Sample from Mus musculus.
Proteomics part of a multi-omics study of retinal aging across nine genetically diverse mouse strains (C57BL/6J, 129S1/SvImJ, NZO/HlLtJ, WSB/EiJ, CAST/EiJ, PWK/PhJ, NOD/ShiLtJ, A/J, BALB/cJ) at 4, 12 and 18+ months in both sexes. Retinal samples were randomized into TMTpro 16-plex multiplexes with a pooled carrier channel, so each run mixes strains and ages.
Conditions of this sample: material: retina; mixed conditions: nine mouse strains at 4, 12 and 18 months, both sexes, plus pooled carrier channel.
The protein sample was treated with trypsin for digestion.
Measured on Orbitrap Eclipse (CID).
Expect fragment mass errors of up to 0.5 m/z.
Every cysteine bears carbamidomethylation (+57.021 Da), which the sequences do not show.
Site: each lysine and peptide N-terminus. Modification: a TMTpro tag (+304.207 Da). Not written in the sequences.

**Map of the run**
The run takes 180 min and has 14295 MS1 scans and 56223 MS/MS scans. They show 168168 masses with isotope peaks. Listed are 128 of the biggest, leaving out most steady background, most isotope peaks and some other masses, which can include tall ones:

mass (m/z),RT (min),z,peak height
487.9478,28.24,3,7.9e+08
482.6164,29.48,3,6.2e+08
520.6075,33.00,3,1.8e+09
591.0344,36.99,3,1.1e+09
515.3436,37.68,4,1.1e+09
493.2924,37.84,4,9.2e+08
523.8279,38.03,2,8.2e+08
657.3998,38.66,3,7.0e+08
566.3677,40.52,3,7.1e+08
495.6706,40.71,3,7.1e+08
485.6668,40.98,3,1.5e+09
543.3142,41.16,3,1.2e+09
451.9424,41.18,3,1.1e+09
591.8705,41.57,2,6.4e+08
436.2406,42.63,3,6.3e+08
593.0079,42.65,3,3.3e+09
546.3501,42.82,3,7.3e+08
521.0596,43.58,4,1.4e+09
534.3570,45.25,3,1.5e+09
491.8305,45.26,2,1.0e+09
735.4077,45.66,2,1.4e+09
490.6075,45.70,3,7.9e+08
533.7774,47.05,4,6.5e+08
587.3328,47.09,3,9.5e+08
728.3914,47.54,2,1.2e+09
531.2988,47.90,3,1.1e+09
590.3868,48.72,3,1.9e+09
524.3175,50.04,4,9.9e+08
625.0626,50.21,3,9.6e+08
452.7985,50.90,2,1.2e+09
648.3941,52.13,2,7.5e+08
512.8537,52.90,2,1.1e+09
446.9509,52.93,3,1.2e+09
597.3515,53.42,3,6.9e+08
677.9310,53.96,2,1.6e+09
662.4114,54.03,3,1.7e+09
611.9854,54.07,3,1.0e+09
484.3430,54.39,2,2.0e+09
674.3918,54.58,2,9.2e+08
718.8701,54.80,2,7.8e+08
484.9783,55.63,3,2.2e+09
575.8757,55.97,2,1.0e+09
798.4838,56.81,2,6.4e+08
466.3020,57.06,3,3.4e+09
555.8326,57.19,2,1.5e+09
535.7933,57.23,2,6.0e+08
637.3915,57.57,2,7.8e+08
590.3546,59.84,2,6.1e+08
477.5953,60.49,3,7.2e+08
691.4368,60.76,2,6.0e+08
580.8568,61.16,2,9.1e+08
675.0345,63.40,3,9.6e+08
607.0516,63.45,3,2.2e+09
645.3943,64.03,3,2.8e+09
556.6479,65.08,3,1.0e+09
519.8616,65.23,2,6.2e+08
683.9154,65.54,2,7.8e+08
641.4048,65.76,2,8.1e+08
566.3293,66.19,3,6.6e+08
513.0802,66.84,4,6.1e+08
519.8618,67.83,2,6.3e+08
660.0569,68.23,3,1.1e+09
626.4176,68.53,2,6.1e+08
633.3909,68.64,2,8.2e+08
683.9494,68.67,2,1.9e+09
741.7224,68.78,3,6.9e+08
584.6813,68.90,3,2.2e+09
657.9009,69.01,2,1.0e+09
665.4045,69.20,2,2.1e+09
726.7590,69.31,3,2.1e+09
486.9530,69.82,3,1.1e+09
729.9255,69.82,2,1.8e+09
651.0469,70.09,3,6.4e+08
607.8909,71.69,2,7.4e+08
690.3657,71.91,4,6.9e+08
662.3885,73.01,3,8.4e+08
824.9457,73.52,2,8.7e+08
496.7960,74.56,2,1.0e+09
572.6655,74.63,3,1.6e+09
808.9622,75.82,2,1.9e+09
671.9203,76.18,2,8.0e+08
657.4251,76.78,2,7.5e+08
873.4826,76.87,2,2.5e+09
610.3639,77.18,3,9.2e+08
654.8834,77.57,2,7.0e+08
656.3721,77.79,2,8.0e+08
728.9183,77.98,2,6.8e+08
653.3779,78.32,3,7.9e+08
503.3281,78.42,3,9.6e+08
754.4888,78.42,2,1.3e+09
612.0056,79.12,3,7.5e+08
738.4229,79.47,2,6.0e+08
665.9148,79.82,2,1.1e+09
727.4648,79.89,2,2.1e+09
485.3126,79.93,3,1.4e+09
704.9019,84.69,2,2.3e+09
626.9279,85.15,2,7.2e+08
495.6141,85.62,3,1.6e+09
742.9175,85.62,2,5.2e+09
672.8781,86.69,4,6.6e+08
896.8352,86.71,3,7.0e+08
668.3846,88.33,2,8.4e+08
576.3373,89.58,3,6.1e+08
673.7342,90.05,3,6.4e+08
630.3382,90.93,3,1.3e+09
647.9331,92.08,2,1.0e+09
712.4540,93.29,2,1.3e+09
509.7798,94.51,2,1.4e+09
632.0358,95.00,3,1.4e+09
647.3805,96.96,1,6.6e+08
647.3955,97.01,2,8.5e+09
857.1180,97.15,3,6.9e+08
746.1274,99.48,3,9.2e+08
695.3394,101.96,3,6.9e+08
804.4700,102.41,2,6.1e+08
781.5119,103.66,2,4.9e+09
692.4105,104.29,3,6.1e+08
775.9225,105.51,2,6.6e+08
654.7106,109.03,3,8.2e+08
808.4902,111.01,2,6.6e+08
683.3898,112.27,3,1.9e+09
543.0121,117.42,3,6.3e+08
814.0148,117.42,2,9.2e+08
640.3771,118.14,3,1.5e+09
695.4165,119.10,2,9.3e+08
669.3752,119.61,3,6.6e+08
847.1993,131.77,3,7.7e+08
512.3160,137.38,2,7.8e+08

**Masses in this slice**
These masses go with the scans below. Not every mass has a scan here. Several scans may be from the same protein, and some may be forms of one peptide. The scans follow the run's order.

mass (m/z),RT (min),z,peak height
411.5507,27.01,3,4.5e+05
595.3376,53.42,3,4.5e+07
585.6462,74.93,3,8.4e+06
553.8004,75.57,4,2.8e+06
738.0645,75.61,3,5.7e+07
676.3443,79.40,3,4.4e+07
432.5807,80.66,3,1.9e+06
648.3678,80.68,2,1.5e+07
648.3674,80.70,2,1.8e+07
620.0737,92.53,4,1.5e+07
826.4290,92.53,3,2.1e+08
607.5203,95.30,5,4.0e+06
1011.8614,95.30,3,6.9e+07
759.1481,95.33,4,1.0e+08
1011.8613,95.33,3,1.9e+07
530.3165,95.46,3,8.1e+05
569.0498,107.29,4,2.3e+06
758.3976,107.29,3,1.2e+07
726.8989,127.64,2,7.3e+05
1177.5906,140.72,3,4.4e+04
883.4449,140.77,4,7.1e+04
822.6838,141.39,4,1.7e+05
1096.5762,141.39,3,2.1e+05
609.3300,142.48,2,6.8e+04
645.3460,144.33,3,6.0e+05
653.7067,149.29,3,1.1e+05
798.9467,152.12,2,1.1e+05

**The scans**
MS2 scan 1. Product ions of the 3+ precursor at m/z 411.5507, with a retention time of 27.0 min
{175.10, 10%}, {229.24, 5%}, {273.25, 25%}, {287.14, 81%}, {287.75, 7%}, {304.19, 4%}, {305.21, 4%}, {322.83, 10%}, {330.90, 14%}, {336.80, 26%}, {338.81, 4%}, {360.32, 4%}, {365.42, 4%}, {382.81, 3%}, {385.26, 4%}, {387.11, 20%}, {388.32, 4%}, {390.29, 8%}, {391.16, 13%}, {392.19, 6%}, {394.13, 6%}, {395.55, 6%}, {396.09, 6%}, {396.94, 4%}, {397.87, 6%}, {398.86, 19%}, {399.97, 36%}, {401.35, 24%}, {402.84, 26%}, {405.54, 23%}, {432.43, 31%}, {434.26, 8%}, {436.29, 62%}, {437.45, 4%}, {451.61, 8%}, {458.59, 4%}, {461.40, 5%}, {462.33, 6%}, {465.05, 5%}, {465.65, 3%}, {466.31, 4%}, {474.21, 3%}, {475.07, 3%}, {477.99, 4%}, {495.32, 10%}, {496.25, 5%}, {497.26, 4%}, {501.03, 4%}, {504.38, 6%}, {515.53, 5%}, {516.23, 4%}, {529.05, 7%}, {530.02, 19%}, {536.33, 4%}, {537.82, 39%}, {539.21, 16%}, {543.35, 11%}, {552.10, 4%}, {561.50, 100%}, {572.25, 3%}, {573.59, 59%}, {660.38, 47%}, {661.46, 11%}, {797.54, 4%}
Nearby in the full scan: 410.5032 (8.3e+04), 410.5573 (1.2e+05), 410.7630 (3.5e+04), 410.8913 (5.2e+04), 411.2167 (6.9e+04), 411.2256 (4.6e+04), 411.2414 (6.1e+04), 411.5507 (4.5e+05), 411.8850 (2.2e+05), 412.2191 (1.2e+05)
Assignment: MHVEQER [99%]
Fragment matches: 175.10 y1 | 304.19 y2 | 432.43 y3 | 561.50 y4 | 660.38 y5 | 330.90 y5^2 | 797.54 y6 | 436.29 b1 | 573.59 b2 | 336.80 b3^2 | 401.35 b4^2 | 530.02 b6^2 | 543.35 y4-H2O | 437.45 b1 isotope | 661.46 y5 isotope

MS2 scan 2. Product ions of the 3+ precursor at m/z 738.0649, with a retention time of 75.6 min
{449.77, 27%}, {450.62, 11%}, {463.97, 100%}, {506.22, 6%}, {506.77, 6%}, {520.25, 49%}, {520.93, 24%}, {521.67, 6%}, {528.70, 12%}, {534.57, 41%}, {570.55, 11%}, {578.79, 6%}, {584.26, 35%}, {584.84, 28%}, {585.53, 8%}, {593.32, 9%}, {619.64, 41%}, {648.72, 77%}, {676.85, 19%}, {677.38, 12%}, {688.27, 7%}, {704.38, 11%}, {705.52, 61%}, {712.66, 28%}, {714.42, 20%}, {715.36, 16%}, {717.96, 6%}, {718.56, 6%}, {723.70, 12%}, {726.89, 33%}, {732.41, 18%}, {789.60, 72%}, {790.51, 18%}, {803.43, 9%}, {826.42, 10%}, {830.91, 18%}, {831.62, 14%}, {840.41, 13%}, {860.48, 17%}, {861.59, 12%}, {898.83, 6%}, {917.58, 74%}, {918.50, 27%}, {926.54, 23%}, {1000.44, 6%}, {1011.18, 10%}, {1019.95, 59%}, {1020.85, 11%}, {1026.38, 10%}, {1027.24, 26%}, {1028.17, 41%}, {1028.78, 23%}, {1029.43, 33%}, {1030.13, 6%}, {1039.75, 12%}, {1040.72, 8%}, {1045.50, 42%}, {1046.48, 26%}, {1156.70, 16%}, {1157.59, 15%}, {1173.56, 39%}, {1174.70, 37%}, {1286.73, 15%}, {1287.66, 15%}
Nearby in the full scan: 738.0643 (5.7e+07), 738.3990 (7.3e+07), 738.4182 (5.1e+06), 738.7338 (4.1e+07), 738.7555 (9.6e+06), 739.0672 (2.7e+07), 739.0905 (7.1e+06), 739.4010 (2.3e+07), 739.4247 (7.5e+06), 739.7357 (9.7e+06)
Assignment: TNVLGHLQQGGAPTPFDR [99%]
Fragment matches: 534.57 y4 | 803.43 y7 | 860.48 y8 | 917.58 y9 | 1045.50 y10 | 1173.56 y11 | 1286.73 y12 | 712.66 y13^2 | 619.64 b3 | 926.54 b6 | 463.97 b6^2 | 1039.75 b7 | 584.26 b8^2 | 648.72 b9^2 | 676.85 b10^2 | 705.52 b11^2 | 840.41 b14^2 | 1019.95 b17^2 | 520.25 b2 or b7^2 | 714.42 y6-H2O or b4-H2O | 789.60 b5 or b13^2 | 861.59 y8 isotope | 918.50 y9 isotope | 1040.72 b7 isotope | 1046.48 y10 isotope

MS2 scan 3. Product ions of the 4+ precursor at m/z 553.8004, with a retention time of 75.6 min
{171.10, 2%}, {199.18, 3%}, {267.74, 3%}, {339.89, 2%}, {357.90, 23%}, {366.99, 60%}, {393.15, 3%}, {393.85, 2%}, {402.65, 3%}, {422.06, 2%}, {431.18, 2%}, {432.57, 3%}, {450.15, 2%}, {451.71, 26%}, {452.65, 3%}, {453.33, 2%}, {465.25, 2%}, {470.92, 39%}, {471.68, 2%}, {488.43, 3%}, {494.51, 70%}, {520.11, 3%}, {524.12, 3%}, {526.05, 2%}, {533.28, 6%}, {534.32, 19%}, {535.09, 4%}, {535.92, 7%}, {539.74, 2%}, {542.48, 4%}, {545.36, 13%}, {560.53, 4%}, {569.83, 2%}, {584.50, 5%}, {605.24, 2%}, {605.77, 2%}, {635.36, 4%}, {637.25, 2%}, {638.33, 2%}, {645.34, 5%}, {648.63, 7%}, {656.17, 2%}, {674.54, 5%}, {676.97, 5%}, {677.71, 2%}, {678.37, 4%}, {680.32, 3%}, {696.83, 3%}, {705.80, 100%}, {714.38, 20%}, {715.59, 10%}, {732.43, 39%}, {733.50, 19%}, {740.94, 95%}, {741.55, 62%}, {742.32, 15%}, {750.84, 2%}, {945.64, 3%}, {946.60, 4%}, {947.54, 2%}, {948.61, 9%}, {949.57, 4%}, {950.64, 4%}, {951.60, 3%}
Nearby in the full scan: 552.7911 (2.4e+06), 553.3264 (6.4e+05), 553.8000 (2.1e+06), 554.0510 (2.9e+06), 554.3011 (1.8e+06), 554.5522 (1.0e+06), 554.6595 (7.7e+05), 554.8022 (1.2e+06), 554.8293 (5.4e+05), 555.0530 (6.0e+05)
Same neutral mass as scan 2, at another charge and at about the same time. The peaks in common include scan 2's b8^2, b9^2, b10^2, b11^2 and y4.
Assignment: TNVLGHLQQGGAPTPFDR [99%]
Fragment matches: 534.32 y4 | 635.36 y5 | 494.51 y14^3 | 584.50 b8^2 | 648.63 b9^2 | 676.97 b10^2 | 705.80 b11^2 | 357.90 y6-H2O^2 or b4-H2O^2 | 366.99 y6^2 or b4^2 | 714.38 y6-H2O or b4-H2O | 732.43 y6 or b4 | 740.94 y14^2 or b12^2

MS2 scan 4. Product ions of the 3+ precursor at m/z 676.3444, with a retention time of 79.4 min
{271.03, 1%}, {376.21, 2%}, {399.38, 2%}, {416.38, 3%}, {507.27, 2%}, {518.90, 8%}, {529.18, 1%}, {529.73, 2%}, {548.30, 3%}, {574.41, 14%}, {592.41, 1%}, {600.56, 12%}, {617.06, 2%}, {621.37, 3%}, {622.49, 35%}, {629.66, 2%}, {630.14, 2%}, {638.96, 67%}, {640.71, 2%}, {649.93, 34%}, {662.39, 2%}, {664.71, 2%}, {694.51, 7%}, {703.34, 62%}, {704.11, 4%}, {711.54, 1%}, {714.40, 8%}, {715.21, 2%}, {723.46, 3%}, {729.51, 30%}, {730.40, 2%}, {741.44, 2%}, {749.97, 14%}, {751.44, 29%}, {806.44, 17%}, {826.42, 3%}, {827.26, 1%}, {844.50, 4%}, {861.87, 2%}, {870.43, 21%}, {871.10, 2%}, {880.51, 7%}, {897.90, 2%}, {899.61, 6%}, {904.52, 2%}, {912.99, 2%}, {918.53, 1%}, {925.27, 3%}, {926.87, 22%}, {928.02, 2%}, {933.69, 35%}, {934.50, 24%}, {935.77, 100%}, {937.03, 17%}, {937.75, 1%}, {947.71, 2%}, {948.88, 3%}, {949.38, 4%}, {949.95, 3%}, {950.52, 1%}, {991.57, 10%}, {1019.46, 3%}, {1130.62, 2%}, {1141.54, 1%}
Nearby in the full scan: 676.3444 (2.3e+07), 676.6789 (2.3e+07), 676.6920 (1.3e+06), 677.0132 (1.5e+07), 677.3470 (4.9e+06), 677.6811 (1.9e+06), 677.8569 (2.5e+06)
Assignment: AMDEERFDEAIQLR [99%]
Fragment matches: 416.38 y3 | 600.56 y5 | 729.51 y6 | 844.50 y7 | 991.57 y8 | 574.41 y9^2 | 638.96 y10^2 | 703.34 y11^2 | 507.27 b2 | 622.49 b3 | 751.44 b4 | 880.51 b5 | 518.90 b6^2 | 649.93 b8^2 | 714.40 b9^2 | 749.97 b10^2 | 806.44 b11^2 | 870.43 b12^2 | 926.87 b13^2 | 694.51 y11-H2O^2 | 1019.46 b6-NH3 | 723.46 a4 | 730.40 y6 isotope

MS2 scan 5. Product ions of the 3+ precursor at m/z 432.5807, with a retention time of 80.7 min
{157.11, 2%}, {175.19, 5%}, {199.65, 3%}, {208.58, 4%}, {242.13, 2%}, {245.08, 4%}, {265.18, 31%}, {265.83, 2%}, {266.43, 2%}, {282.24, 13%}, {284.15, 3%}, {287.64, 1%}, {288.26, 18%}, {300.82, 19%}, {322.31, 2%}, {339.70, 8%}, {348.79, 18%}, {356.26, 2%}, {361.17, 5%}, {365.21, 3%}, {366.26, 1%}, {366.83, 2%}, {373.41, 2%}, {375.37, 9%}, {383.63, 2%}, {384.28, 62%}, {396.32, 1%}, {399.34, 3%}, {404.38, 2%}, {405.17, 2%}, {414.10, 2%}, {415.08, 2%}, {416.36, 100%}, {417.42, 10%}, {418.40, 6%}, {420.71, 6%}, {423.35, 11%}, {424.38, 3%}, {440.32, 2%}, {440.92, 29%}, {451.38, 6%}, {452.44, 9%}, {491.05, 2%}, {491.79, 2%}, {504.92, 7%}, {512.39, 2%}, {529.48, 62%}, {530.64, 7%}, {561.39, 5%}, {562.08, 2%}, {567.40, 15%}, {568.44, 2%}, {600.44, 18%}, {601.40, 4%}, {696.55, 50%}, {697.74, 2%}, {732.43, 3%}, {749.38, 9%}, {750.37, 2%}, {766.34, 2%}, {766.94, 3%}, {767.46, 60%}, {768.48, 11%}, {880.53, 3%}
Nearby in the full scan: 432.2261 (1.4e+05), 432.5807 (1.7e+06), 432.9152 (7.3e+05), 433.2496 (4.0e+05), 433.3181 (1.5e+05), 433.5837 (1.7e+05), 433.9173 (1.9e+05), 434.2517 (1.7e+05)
Relative to scan 4, the neutral mass is about 731.29 Da lighter. The peaks in common include that scan's y3 and y5. Shifted by that mass, divided by the ion's charge: scan 4's b9^2 to 348.79 (b3^2 here), b10^2 to 384.28 (b4^2 here), b11^2 to 440.92 (b5^2 here), b12^2 to 504.92 (b6^2 here), b13^2 to 561.39 (b7^2 here).
Assignment: FDEAIQLR [99%]
Fragment matches: 175.19 y1 | 288.26 y2 | 416.36 y3 | 529.48 y4 | 265.18 y4^2 | 600.44 y5 | 300.82 y5^2 | 365.21 y6^2 | 452.44 b1 | 567.40 b2 | 696.55 b3 | 348.79 b3^2 | 767.46 b4 | 384.28 b4^2 | 880.53 b5 | 440.92 b5^2 | 504.92 b6^2 | 561.39 b7^2 | 399.34 y3-NH3 | 749.38 b4-H2O | 375.37 b4-H2O^2 | 417.42 y3 isotope | 530.64 y4 isotope | 568.44 b2 isotope | 601.40 y5 isotope | 697.74 b3 isotope | 750.37 b4-H2O isotope | 768.48 b4 isotope

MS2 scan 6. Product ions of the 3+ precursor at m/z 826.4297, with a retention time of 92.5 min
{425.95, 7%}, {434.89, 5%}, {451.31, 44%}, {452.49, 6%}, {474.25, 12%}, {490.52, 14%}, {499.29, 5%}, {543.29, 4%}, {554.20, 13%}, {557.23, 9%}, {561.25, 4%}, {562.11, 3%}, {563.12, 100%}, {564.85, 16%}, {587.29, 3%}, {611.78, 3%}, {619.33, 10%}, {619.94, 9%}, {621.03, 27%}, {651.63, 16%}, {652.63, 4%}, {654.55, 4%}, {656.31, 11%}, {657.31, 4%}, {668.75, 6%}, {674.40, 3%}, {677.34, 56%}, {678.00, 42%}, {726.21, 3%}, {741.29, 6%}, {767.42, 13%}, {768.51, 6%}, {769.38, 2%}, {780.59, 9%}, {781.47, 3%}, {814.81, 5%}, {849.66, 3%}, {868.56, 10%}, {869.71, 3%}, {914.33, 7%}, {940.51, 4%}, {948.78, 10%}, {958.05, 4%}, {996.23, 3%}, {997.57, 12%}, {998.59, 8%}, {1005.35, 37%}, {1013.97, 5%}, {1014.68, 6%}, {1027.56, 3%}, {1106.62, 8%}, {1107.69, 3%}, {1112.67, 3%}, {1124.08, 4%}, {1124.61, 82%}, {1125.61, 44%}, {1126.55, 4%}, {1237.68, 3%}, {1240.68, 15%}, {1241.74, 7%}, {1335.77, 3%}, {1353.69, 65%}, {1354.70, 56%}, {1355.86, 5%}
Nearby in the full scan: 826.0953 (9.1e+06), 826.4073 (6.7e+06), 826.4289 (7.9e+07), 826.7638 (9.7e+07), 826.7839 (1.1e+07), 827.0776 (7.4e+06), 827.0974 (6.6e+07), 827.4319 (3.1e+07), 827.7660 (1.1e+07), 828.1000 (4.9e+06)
Assignment: YADLTEDQLPSCESLK [99%]
Fragment matches: 451.31 y1 | 651.63 y3 | 780.59 y4 | 940.51 y5 | 1027.56 y6 | 1124.61 y7 | 563.12 y7^2 | 1237.68 y8 | 619.33 y8^2 | 654.55 b3 | 767.42 b4 | 868.56 b5 | 997.57 b6 | 1112.67 b7 | 1240.68 b8 | 621.03 b8^2 | 1353.69 b9 | 677.34 b9^2 | 849.66 b12^2 | 1106.62 y7-H2O | 1335.77 b9-H2O | 948.78 b14-H2O^2 | 1005.35 y15^2 or b15-H2O^2 | 452.49 y1 isotope | 652.63 y3 isotope | 768.51 b4 isotope | 781.47 y4 isotope | 869.71 b5 isotope | 998.59 b6 isotope | 1125.61 y7 isotope | 1241.74 b8 isotope | 1354.70 b9 isotope

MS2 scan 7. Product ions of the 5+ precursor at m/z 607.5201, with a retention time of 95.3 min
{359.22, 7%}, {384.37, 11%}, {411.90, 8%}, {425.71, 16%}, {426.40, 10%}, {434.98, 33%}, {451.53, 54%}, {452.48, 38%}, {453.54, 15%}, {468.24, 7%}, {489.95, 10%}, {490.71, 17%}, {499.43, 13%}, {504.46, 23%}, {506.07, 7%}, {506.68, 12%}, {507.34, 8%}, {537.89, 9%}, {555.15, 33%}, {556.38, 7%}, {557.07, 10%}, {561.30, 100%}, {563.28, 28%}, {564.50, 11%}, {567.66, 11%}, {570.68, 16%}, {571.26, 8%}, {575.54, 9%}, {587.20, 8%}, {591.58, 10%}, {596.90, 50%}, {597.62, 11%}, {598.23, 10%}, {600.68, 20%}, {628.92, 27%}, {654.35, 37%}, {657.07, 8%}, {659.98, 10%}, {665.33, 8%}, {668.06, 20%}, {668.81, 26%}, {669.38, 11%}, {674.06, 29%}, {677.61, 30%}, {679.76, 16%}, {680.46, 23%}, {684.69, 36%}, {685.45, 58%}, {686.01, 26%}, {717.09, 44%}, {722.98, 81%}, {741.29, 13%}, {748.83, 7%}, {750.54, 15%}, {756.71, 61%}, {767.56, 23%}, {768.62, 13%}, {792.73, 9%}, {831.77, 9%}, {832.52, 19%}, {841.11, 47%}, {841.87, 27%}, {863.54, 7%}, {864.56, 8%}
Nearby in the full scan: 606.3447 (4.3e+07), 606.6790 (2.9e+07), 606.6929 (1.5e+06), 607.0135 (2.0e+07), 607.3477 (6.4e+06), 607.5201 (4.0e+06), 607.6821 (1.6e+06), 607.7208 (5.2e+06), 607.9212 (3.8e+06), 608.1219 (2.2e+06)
Relative to scan 6, this peptide measures about 556.30 Da heavier. The peaks in common include scan 6's b3 and b4. Shifted by that mass, divided by the ion's charge: that scan's y7^2 to 841.11 (y12^2 here).
Assignment: YADLTEDQLPSCESLKDTIAR [99%]
Fragment matches: 359.22 y3 | 748.83 y10^2 | 792.73 y11^2 | 841.11 y12^2 | 722.98 y16^3 | 756.71 y17^3 | 468.24 b1 | 654.35 b3 | 767.56 b4 | 561.30 y12^3 or y7^2 | 768.62 b4 isotope

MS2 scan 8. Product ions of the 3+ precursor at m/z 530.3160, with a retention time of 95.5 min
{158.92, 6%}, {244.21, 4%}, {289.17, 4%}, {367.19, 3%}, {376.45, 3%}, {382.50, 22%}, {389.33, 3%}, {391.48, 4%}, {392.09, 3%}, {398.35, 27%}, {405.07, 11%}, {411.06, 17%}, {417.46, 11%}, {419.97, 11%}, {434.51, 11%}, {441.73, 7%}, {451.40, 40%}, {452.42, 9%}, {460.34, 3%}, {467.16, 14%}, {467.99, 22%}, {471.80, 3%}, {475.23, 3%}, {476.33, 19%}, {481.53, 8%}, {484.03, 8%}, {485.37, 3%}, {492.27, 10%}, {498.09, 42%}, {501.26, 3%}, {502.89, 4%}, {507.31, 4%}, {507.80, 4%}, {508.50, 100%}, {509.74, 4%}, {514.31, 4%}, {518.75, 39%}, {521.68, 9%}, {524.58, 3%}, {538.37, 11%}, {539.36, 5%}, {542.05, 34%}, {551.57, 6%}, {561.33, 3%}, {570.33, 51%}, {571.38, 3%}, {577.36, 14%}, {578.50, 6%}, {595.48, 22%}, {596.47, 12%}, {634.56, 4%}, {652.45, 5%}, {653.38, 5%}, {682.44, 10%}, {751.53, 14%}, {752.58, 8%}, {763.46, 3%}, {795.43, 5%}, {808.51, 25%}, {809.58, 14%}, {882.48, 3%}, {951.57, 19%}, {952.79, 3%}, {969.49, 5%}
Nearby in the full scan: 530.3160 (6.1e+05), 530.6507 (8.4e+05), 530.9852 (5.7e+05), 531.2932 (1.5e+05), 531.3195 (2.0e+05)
Assignment: FVTVGWGSK [99%]
Fragment matches: 451.40 y1 | 538.37 y2 | 595.48 y3 | 391.48 y4^2 | 419.97 y5^2 | 652.45 b3 | 751.53 b4 | 376.45 b4^2 | 808.51 b5 | 405.07 b5^2 | 498.09 b6^2 | 577.36 y3-H2O | 763.46 y4-H2O | 382.50 y4-H2O^2 | 539.36 y2 isotope | 752.58 b4 isotope | 809.58 b5 isotope

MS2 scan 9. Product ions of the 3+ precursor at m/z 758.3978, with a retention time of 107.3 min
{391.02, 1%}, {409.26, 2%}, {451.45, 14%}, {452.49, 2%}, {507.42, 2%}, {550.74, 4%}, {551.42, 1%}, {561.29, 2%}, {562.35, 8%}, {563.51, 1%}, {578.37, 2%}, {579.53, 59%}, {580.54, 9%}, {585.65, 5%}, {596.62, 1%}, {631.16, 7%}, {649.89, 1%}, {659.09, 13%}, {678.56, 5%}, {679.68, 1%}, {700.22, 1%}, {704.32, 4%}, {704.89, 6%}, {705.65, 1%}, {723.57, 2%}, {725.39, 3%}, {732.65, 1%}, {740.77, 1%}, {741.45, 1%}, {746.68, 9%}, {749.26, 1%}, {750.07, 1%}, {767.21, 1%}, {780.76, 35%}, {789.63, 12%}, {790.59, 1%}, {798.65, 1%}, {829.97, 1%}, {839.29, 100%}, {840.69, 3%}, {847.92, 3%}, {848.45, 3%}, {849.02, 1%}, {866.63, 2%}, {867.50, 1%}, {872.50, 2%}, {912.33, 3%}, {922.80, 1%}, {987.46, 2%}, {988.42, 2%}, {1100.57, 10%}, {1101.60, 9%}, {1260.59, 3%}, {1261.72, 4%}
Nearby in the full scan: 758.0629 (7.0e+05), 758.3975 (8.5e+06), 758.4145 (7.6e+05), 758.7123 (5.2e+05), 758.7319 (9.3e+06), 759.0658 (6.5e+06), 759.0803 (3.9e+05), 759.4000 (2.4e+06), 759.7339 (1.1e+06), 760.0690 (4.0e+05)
Assignment: AGYEFDICFTSVQK [99%]
Fragment matches: 451.45 y1 | 579.53 y2 | 678.56 y3 | 866.63 y5 | 725.39 b4 | 987.46 b6 | 1100.57 b7 | 550.74 b7^2 | 1260.59 b8 | 631.16 b8^2 | 704.32 b9^2 | 847.92 b12^2 | 562.35 y2-NH3 | 789.63 b11-H2O^2 | 839.29 y11^2 or b12-H2O^2 | 452.49 y1 isotope | 563.51 y2-NH3 isotope | 580.54 y2 isotope | 679.68 y3 isotope | 867.50 y5 isotope | 1101.60 b7 isotope

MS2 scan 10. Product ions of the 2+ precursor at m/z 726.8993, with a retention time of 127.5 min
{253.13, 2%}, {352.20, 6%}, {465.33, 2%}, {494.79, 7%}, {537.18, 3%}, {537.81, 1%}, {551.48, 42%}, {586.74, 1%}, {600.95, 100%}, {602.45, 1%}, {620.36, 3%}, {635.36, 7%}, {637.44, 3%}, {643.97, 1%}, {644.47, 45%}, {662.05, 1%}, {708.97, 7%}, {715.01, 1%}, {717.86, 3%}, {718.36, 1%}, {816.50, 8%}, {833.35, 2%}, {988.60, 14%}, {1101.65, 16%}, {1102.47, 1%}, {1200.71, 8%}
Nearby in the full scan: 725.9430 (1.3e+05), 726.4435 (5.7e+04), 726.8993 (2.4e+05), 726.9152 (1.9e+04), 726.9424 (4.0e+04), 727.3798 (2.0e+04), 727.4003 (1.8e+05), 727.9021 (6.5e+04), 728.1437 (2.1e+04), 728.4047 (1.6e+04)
Assignment: VTDPVGDIVSF [99%]
Fragment matches: 253.13 y2 | 352.20 y3 | 465.33 y4 | 637.44 y6 | 620.36 b3 | 816.50 b5 | 988.60 b7 | 1101.65 b8 | 1200.71 b9 | 718.36 y7-H2O | 717.86 prec-H2O^2 | 1102.47 b8 isotope

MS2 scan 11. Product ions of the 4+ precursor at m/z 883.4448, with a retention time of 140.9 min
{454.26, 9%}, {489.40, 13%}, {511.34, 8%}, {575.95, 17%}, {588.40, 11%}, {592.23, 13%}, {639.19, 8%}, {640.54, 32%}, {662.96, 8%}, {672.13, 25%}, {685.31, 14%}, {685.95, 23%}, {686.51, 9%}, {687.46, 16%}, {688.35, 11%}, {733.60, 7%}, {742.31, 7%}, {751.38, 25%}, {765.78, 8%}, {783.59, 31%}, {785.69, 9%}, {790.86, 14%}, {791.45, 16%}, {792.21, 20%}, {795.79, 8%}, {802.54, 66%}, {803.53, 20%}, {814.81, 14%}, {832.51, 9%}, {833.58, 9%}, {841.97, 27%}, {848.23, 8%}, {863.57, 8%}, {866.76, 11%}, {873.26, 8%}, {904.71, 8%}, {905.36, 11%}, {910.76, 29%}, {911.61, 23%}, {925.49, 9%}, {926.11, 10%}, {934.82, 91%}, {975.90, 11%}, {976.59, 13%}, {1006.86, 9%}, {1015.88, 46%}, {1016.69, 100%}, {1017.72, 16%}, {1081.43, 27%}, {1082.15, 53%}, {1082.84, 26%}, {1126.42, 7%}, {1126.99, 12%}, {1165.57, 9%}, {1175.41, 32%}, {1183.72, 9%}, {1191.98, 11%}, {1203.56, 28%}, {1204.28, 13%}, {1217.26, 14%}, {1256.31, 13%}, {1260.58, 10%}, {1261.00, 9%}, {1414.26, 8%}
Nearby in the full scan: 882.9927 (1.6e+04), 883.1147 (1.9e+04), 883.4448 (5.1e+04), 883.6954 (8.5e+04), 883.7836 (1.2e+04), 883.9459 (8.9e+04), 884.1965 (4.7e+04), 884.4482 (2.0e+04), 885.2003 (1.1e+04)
Assignment: AIVVDPLNGWMYWTDWEEDPKDSR [99%]
Fragment matches: 511.34 y6^2 | 575.95 y7^2 | 640.54 y8^2 | 733.60 y9^2 | 790.86 y10^2 | 934.82 y12^2 | 1015.88 y13^2 | 1081.43 y14^2 | 783.59 y15^3 | 910.76 y19^3 | 489.40 b2 | 588.40 b3 | 687.46 b4 | 802.54 b5 | 1183.72 b9 | 832.51 b12^2 | 925.49 b13^2 or y12-H2O^2 | 975.90 b14^2 or y21-H2O^3 | 1165.57 y15-H2O^2 or b9-H2O | 803.53 b5 isotope

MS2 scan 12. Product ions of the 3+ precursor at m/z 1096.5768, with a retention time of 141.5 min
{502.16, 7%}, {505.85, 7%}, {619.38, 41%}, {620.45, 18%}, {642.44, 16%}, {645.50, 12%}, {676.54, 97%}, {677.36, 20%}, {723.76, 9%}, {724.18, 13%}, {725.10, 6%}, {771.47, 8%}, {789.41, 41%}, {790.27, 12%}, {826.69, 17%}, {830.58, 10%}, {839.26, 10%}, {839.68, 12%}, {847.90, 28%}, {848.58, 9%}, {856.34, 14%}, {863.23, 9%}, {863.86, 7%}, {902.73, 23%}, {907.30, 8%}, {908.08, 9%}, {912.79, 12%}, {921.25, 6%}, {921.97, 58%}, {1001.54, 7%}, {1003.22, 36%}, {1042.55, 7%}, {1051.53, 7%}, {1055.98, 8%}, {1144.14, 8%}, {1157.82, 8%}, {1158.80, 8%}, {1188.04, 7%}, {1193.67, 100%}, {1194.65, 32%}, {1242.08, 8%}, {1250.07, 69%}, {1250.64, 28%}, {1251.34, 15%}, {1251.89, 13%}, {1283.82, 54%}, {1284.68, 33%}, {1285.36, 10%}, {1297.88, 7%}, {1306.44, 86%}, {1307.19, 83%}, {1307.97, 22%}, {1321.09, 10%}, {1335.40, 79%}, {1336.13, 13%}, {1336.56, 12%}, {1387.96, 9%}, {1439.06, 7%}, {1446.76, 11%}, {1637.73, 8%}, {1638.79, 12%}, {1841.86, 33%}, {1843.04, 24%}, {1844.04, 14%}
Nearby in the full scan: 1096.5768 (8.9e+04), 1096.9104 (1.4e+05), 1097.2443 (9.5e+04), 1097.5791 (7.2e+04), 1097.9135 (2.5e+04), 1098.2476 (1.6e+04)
Assignment: VSDSGLFFDDSYGFYPGQVLIGPAK [99%]
Fragment matches: 619.38 y3 | 676.54 y4 | 789.41 y5 | 902.73 y6 | 1001.54 y7 | 1283.82 y10 | 642.44 y10^2 | 724.18 y11^2 | 505.85 b7^2 | 1157.82 b8 | 1637.73 b12 | 847.90 b13^2 | 1841.86 b14 | 921.25 b14^2 | 1003.22 b15^2 | 1051.53 b16^2 | 1144.14 b18^2 | 1193.67 b19^2 | 1250.07 b20^2 | 1306.44 b21^2 | 1335.40 b22^2 | 771.47 y5-H2O | 1042.55 b16-H2O^2 | 1297.88 b21-H2O^2 | 1446.76 y11 or a11 | 620.45 y3 isotope | 677.36 y4 isotope | 790.27 y5 isotope | 1284.68 y10 isotope | 1843.04 b14 isotope

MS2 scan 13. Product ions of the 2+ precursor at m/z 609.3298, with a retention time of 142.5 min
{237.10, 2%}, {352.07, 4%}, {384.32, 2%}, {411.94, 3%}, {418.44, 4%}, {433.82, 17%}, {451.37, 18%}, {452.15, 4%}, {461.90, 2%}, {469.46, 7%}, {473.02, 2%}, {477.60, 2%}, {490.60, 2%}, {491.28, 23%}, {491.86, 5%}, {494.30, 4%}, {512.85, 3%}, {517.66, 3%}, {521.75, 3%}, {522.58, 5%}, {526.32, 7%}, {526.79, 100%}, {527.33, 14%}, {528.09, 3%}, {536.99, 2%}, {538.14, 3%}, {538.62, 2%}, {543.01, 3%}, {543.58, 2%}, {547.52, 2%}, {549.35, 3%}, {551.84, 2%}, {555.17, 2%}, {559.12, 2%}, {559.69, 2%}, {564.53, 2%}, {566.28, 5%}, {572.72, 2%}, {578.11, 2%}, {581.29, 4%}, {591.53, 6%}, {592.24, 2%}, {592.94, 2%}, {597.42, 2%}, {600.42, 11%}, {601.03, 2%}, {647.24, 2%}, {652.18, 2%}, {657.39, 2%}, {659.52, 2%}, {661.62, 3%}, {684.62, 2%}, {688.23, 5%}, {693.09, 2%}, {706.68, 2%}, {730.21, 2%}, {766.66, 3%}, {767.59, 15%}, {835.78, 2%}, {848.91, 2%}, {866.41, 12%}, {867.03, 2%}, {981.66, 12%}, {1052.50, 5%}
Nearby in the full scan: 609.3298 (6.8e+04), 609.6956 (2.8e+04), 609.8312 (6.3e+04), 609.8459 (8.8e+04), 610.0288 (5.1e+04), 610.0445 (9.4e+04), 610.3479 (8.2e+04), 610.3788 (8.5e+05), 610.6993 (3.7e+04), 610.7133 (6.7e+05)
Assignment: LYWVDAF [99%]
Fragment matches: 237.10 y2 | 352.07 y3 | 451.37 y4 | 418.44 b1 | 581.29 b2 | 767.59 b3 | 866.41 b4 | 981.66 b5 | 1052.50 b6 | 600.42 prec-H2O^2

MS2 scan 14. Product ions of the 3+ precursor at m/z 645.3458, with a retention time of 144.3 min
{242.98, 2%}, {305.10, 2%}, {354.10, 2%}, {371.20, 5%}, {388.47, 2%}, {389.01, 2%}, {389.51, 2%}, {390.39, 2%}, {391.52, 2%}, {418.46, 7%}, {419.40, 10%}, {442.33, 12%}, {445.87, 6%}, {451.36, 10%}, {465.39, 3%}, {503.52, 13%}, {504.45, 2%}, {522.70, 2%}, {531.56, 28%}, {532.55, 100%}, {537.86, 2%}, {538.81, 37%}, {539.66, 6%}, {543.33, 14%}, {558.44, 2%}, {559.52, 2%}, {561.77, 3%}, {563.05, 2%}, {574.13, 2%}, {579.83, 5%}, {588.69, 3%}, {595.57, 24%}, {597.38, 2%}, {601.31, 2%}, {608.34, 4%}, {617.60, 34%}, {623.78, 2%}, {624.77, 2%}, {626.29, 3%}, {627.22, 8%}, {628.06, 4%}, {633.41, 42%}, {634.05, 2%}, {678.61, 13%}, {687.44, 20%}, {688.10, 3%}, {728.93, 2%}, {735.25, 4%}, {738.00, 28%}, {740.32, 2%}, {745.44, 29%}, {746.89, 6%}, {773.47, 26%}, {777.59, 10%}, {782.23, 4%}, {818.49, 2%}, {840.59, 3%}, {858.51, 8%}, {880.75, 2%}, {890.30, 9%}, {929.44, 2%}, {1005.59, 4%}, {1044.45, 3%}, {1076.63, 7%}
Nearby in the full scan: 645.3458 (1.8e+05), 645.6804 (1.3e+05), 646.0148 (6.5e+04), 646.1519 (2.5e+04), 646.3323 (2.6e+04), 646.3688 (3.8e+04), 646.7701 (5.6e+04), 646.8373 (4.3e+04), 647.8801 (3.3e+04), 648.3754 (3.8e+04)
Assignment: IMEVIDAITTTAQSH [99%]
Fragment matches: 371.20 y3 | 442.33 y4 | 543.33 y5 | 745.44 y7 | 858.51 y8 | 929.44 y9 | 465.39 y9^2 | 1044.45 y10 | 418.46 b1 | 678.61 b3 | 777.59 b4 | 1005.59 b6 | 503.52 b6^2 | 1076.63 b7 | 538.81 b7^2 | 595.57 b8^2 | 890.30 b14^2 | 626.29 y6-H2O | 531.56 b2-H2O | 687.44 b10-H2O^2 | 738.00 b11-H2O^2 | 773.47 b12-H2O^2 | 390.39 a1

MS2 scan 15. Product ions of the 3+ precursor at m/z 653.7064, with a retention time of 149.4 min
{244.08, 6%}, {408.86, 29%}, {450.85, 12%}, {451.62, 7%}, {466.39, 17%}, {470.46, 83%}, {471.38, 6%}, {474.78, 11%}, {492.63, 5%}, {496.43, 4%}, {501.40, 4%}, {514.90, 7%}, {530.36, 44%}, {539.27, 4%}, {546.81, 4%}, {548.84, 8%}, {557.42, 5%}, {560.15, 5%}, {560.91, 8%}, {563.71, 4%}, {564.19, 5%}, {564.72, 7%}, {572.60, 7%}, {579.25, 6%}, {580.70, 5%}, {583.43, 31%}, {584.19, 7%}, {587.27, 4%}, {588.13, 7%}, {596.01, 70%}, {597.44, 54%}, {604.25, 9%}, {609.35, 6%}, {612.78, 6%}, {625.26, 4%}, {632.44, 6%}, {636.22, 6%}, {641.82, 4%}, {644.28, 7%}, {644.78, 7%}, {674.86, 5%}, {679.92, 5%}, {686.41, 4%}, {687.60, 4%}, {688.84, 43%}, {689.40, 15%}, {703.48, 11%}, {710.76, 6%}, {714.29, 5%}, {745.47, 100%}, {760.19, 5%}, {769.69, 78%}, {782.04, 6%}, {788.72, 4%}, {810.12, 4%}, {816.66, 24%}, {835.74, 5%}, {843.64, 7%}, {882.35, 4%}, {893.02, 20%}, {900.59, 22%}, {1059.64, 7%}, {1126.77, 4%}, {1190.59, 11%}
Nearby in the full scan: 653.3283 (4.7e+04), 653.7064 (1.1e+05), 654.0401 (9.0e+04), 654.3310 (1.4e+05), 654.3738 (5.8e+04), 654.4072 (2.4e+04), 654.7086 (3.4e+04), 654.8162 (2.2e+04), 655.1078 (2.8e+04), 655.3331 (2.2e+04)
Assignment: VLDAIDQMWLPVVR [99%]
Fragment matches: 470.46 y4 | 583.43 y5 | 769.69 y6 | 900.59 y7 | 450.85 y7^2 | 514.90 y8^2 | 572.60 y9^2 | 632.44 b3 | 703.48 b4 | 816.66 b5 | 408.86 b5^2 | 466.39 b6^2 | 1059.64 b7 | 530.36 b7^2 | 1190.59 b8 | 596.01 b8^2 | 688.84 b9^2 | 745.47 b10^2 | 843.64 b12^2 | 893.02 b13^2 | 471.38 y4 isotope

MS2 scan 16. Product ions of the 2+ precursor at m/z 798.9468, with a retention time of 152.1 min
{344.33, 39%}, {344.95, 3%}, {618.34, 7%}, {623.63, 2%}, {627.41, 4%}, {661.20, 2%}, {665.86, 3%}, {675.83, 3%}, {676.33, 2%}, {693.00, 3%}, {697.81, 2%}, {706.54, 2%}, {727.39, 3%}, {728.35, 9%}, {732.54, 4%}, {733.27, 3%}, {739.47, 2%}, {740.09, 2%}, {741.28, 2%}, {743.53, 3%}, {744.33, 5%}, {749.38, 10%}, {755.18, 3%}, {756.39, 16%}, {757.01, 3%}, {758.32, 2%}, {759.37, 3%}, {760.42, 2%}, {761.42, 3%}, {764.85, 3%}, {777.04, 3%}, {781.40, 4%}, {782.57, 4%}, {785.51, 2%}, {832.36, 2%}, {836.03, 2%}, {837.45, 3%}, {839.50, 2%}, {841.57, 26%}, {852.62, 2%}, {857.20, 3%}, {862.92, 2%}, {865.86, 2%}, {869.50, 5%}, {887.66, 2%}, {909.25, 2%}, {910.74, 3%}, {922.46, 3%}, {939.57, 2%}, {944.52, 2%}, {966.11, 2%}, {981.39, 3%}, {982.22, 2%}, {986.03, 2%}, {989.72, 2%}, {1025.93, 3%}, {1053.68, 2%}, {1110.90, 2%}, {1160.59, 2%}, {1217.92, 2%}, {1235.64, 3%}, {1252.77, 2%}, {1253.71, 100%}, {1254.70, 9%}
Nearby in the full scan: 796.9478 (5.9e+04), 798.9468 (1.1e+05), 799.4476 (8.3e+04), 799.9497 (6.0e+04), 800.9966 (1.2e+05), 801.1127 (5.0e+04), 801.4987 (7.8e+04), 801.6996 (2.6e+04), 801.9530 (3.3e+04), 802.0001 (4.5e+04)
Assignment: YFILPDSLPLD [99%]
Fragment matches: 344.33 y3 | 756.39 y7 | 869.50 y8 | 728.35 b3 | 841.57 b4 | 1053.68 b6 | 1253.71 b8 | 1235.64 b8-H2O | 1254.70 b8 isotope

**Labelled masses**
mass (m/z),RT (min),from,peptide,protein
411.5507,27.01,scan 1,MHVEQER,Safb
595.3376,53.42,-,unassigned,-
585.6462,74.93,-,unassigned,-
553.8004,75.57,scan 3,TNVLGHLQQGGAPTPFDR,Pfkl
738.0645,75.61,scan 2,TNVLGHLQQGGAPTPFDR,Pfkl
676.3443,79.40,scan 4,AMDEERFDEAIQLR,Pfkl
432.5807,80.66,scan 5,FDEAIQLR,Pfkl
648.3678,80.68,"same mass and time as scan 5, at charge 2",FDEAIQLR,Pfkl
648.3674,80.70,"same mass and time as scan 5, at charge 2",FDEAIQLR,Pfkl
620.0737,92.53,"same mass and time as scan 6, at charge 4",YADLTEDQLPSCESLK,Pgam1
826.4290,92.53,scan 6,YADLTEDQLPSCESLK,Pgam1
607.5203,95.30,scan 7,YADLTEDQLPSCESLKDTIAR,Pgam1
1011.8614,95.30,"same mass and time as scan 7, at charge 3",YADLTEDQLPSCESLKDTIAR,Pgam1
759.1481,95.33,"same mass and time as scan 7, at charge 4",YADLTEDQLPSCESLKDTIAR,Pgam1
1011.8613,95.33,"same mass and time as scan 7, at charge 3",YADLTEDQLPSCESLKDTIAR,Pgam1
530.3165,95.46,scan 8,FVTVGWGSK,Elp1
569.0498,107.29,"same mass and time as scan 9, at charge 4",AGYEFDICFTSVQK,Pgam1
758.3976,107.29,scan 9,AGYEFDICFTSVQK,Pgam1
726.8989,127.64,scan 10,VTDPVGDIVSF,Faf2
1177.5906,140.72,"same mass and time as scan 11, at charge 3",AIVVDPLNGWMYWTDWEEDPKDSR,Lrp1
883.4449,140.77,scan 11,AIVVDPLNGWMYWTDWEEDPKDSR,Lrp1
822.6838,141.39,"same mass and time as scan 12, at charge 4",VSDSGLFFDDSYGFYPGQVLIGPAK,Ube2o
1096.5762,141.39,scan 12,VSDSGLFFDDSYGFYPGQVLIGPAK,Ube2o
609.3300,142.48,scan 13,LYWVDAF,Lrp1 (or a close relative)
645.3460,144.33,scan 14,IMEVIDAITTTAQSH,Pfkl
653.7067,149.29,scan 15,VLDAIDQMWLPVVR,Pgam1
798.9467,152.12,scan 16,YFILPDSLPLD,Snrpd1

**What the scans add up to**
- Scans 2, 3, 4, 5 and 14: 4 peptides of ATP-dependent 6-phosphofructokinase, liver type (Pfkl, P12382). These scans cover residues 185-199, 361-374 and 655-672 of its 780 residues.
- Scans 6, 7, 9 and 15: 4 peptides of Phosphoglycerate mutase 1 (Pgam1, Q9DBJ1). These scans cover residues 48-61, 70-83 and 142-162 of its 254 residues.
- Scans 11 and 13: 2 peptides of Prolow-density lipoprotein receptor-related protein 1 (Lrp1, Q91ZX7). These scans cover residues 653-676 and 714-720 of its 4545 residues. 1 of the peptides could also come from a close relative.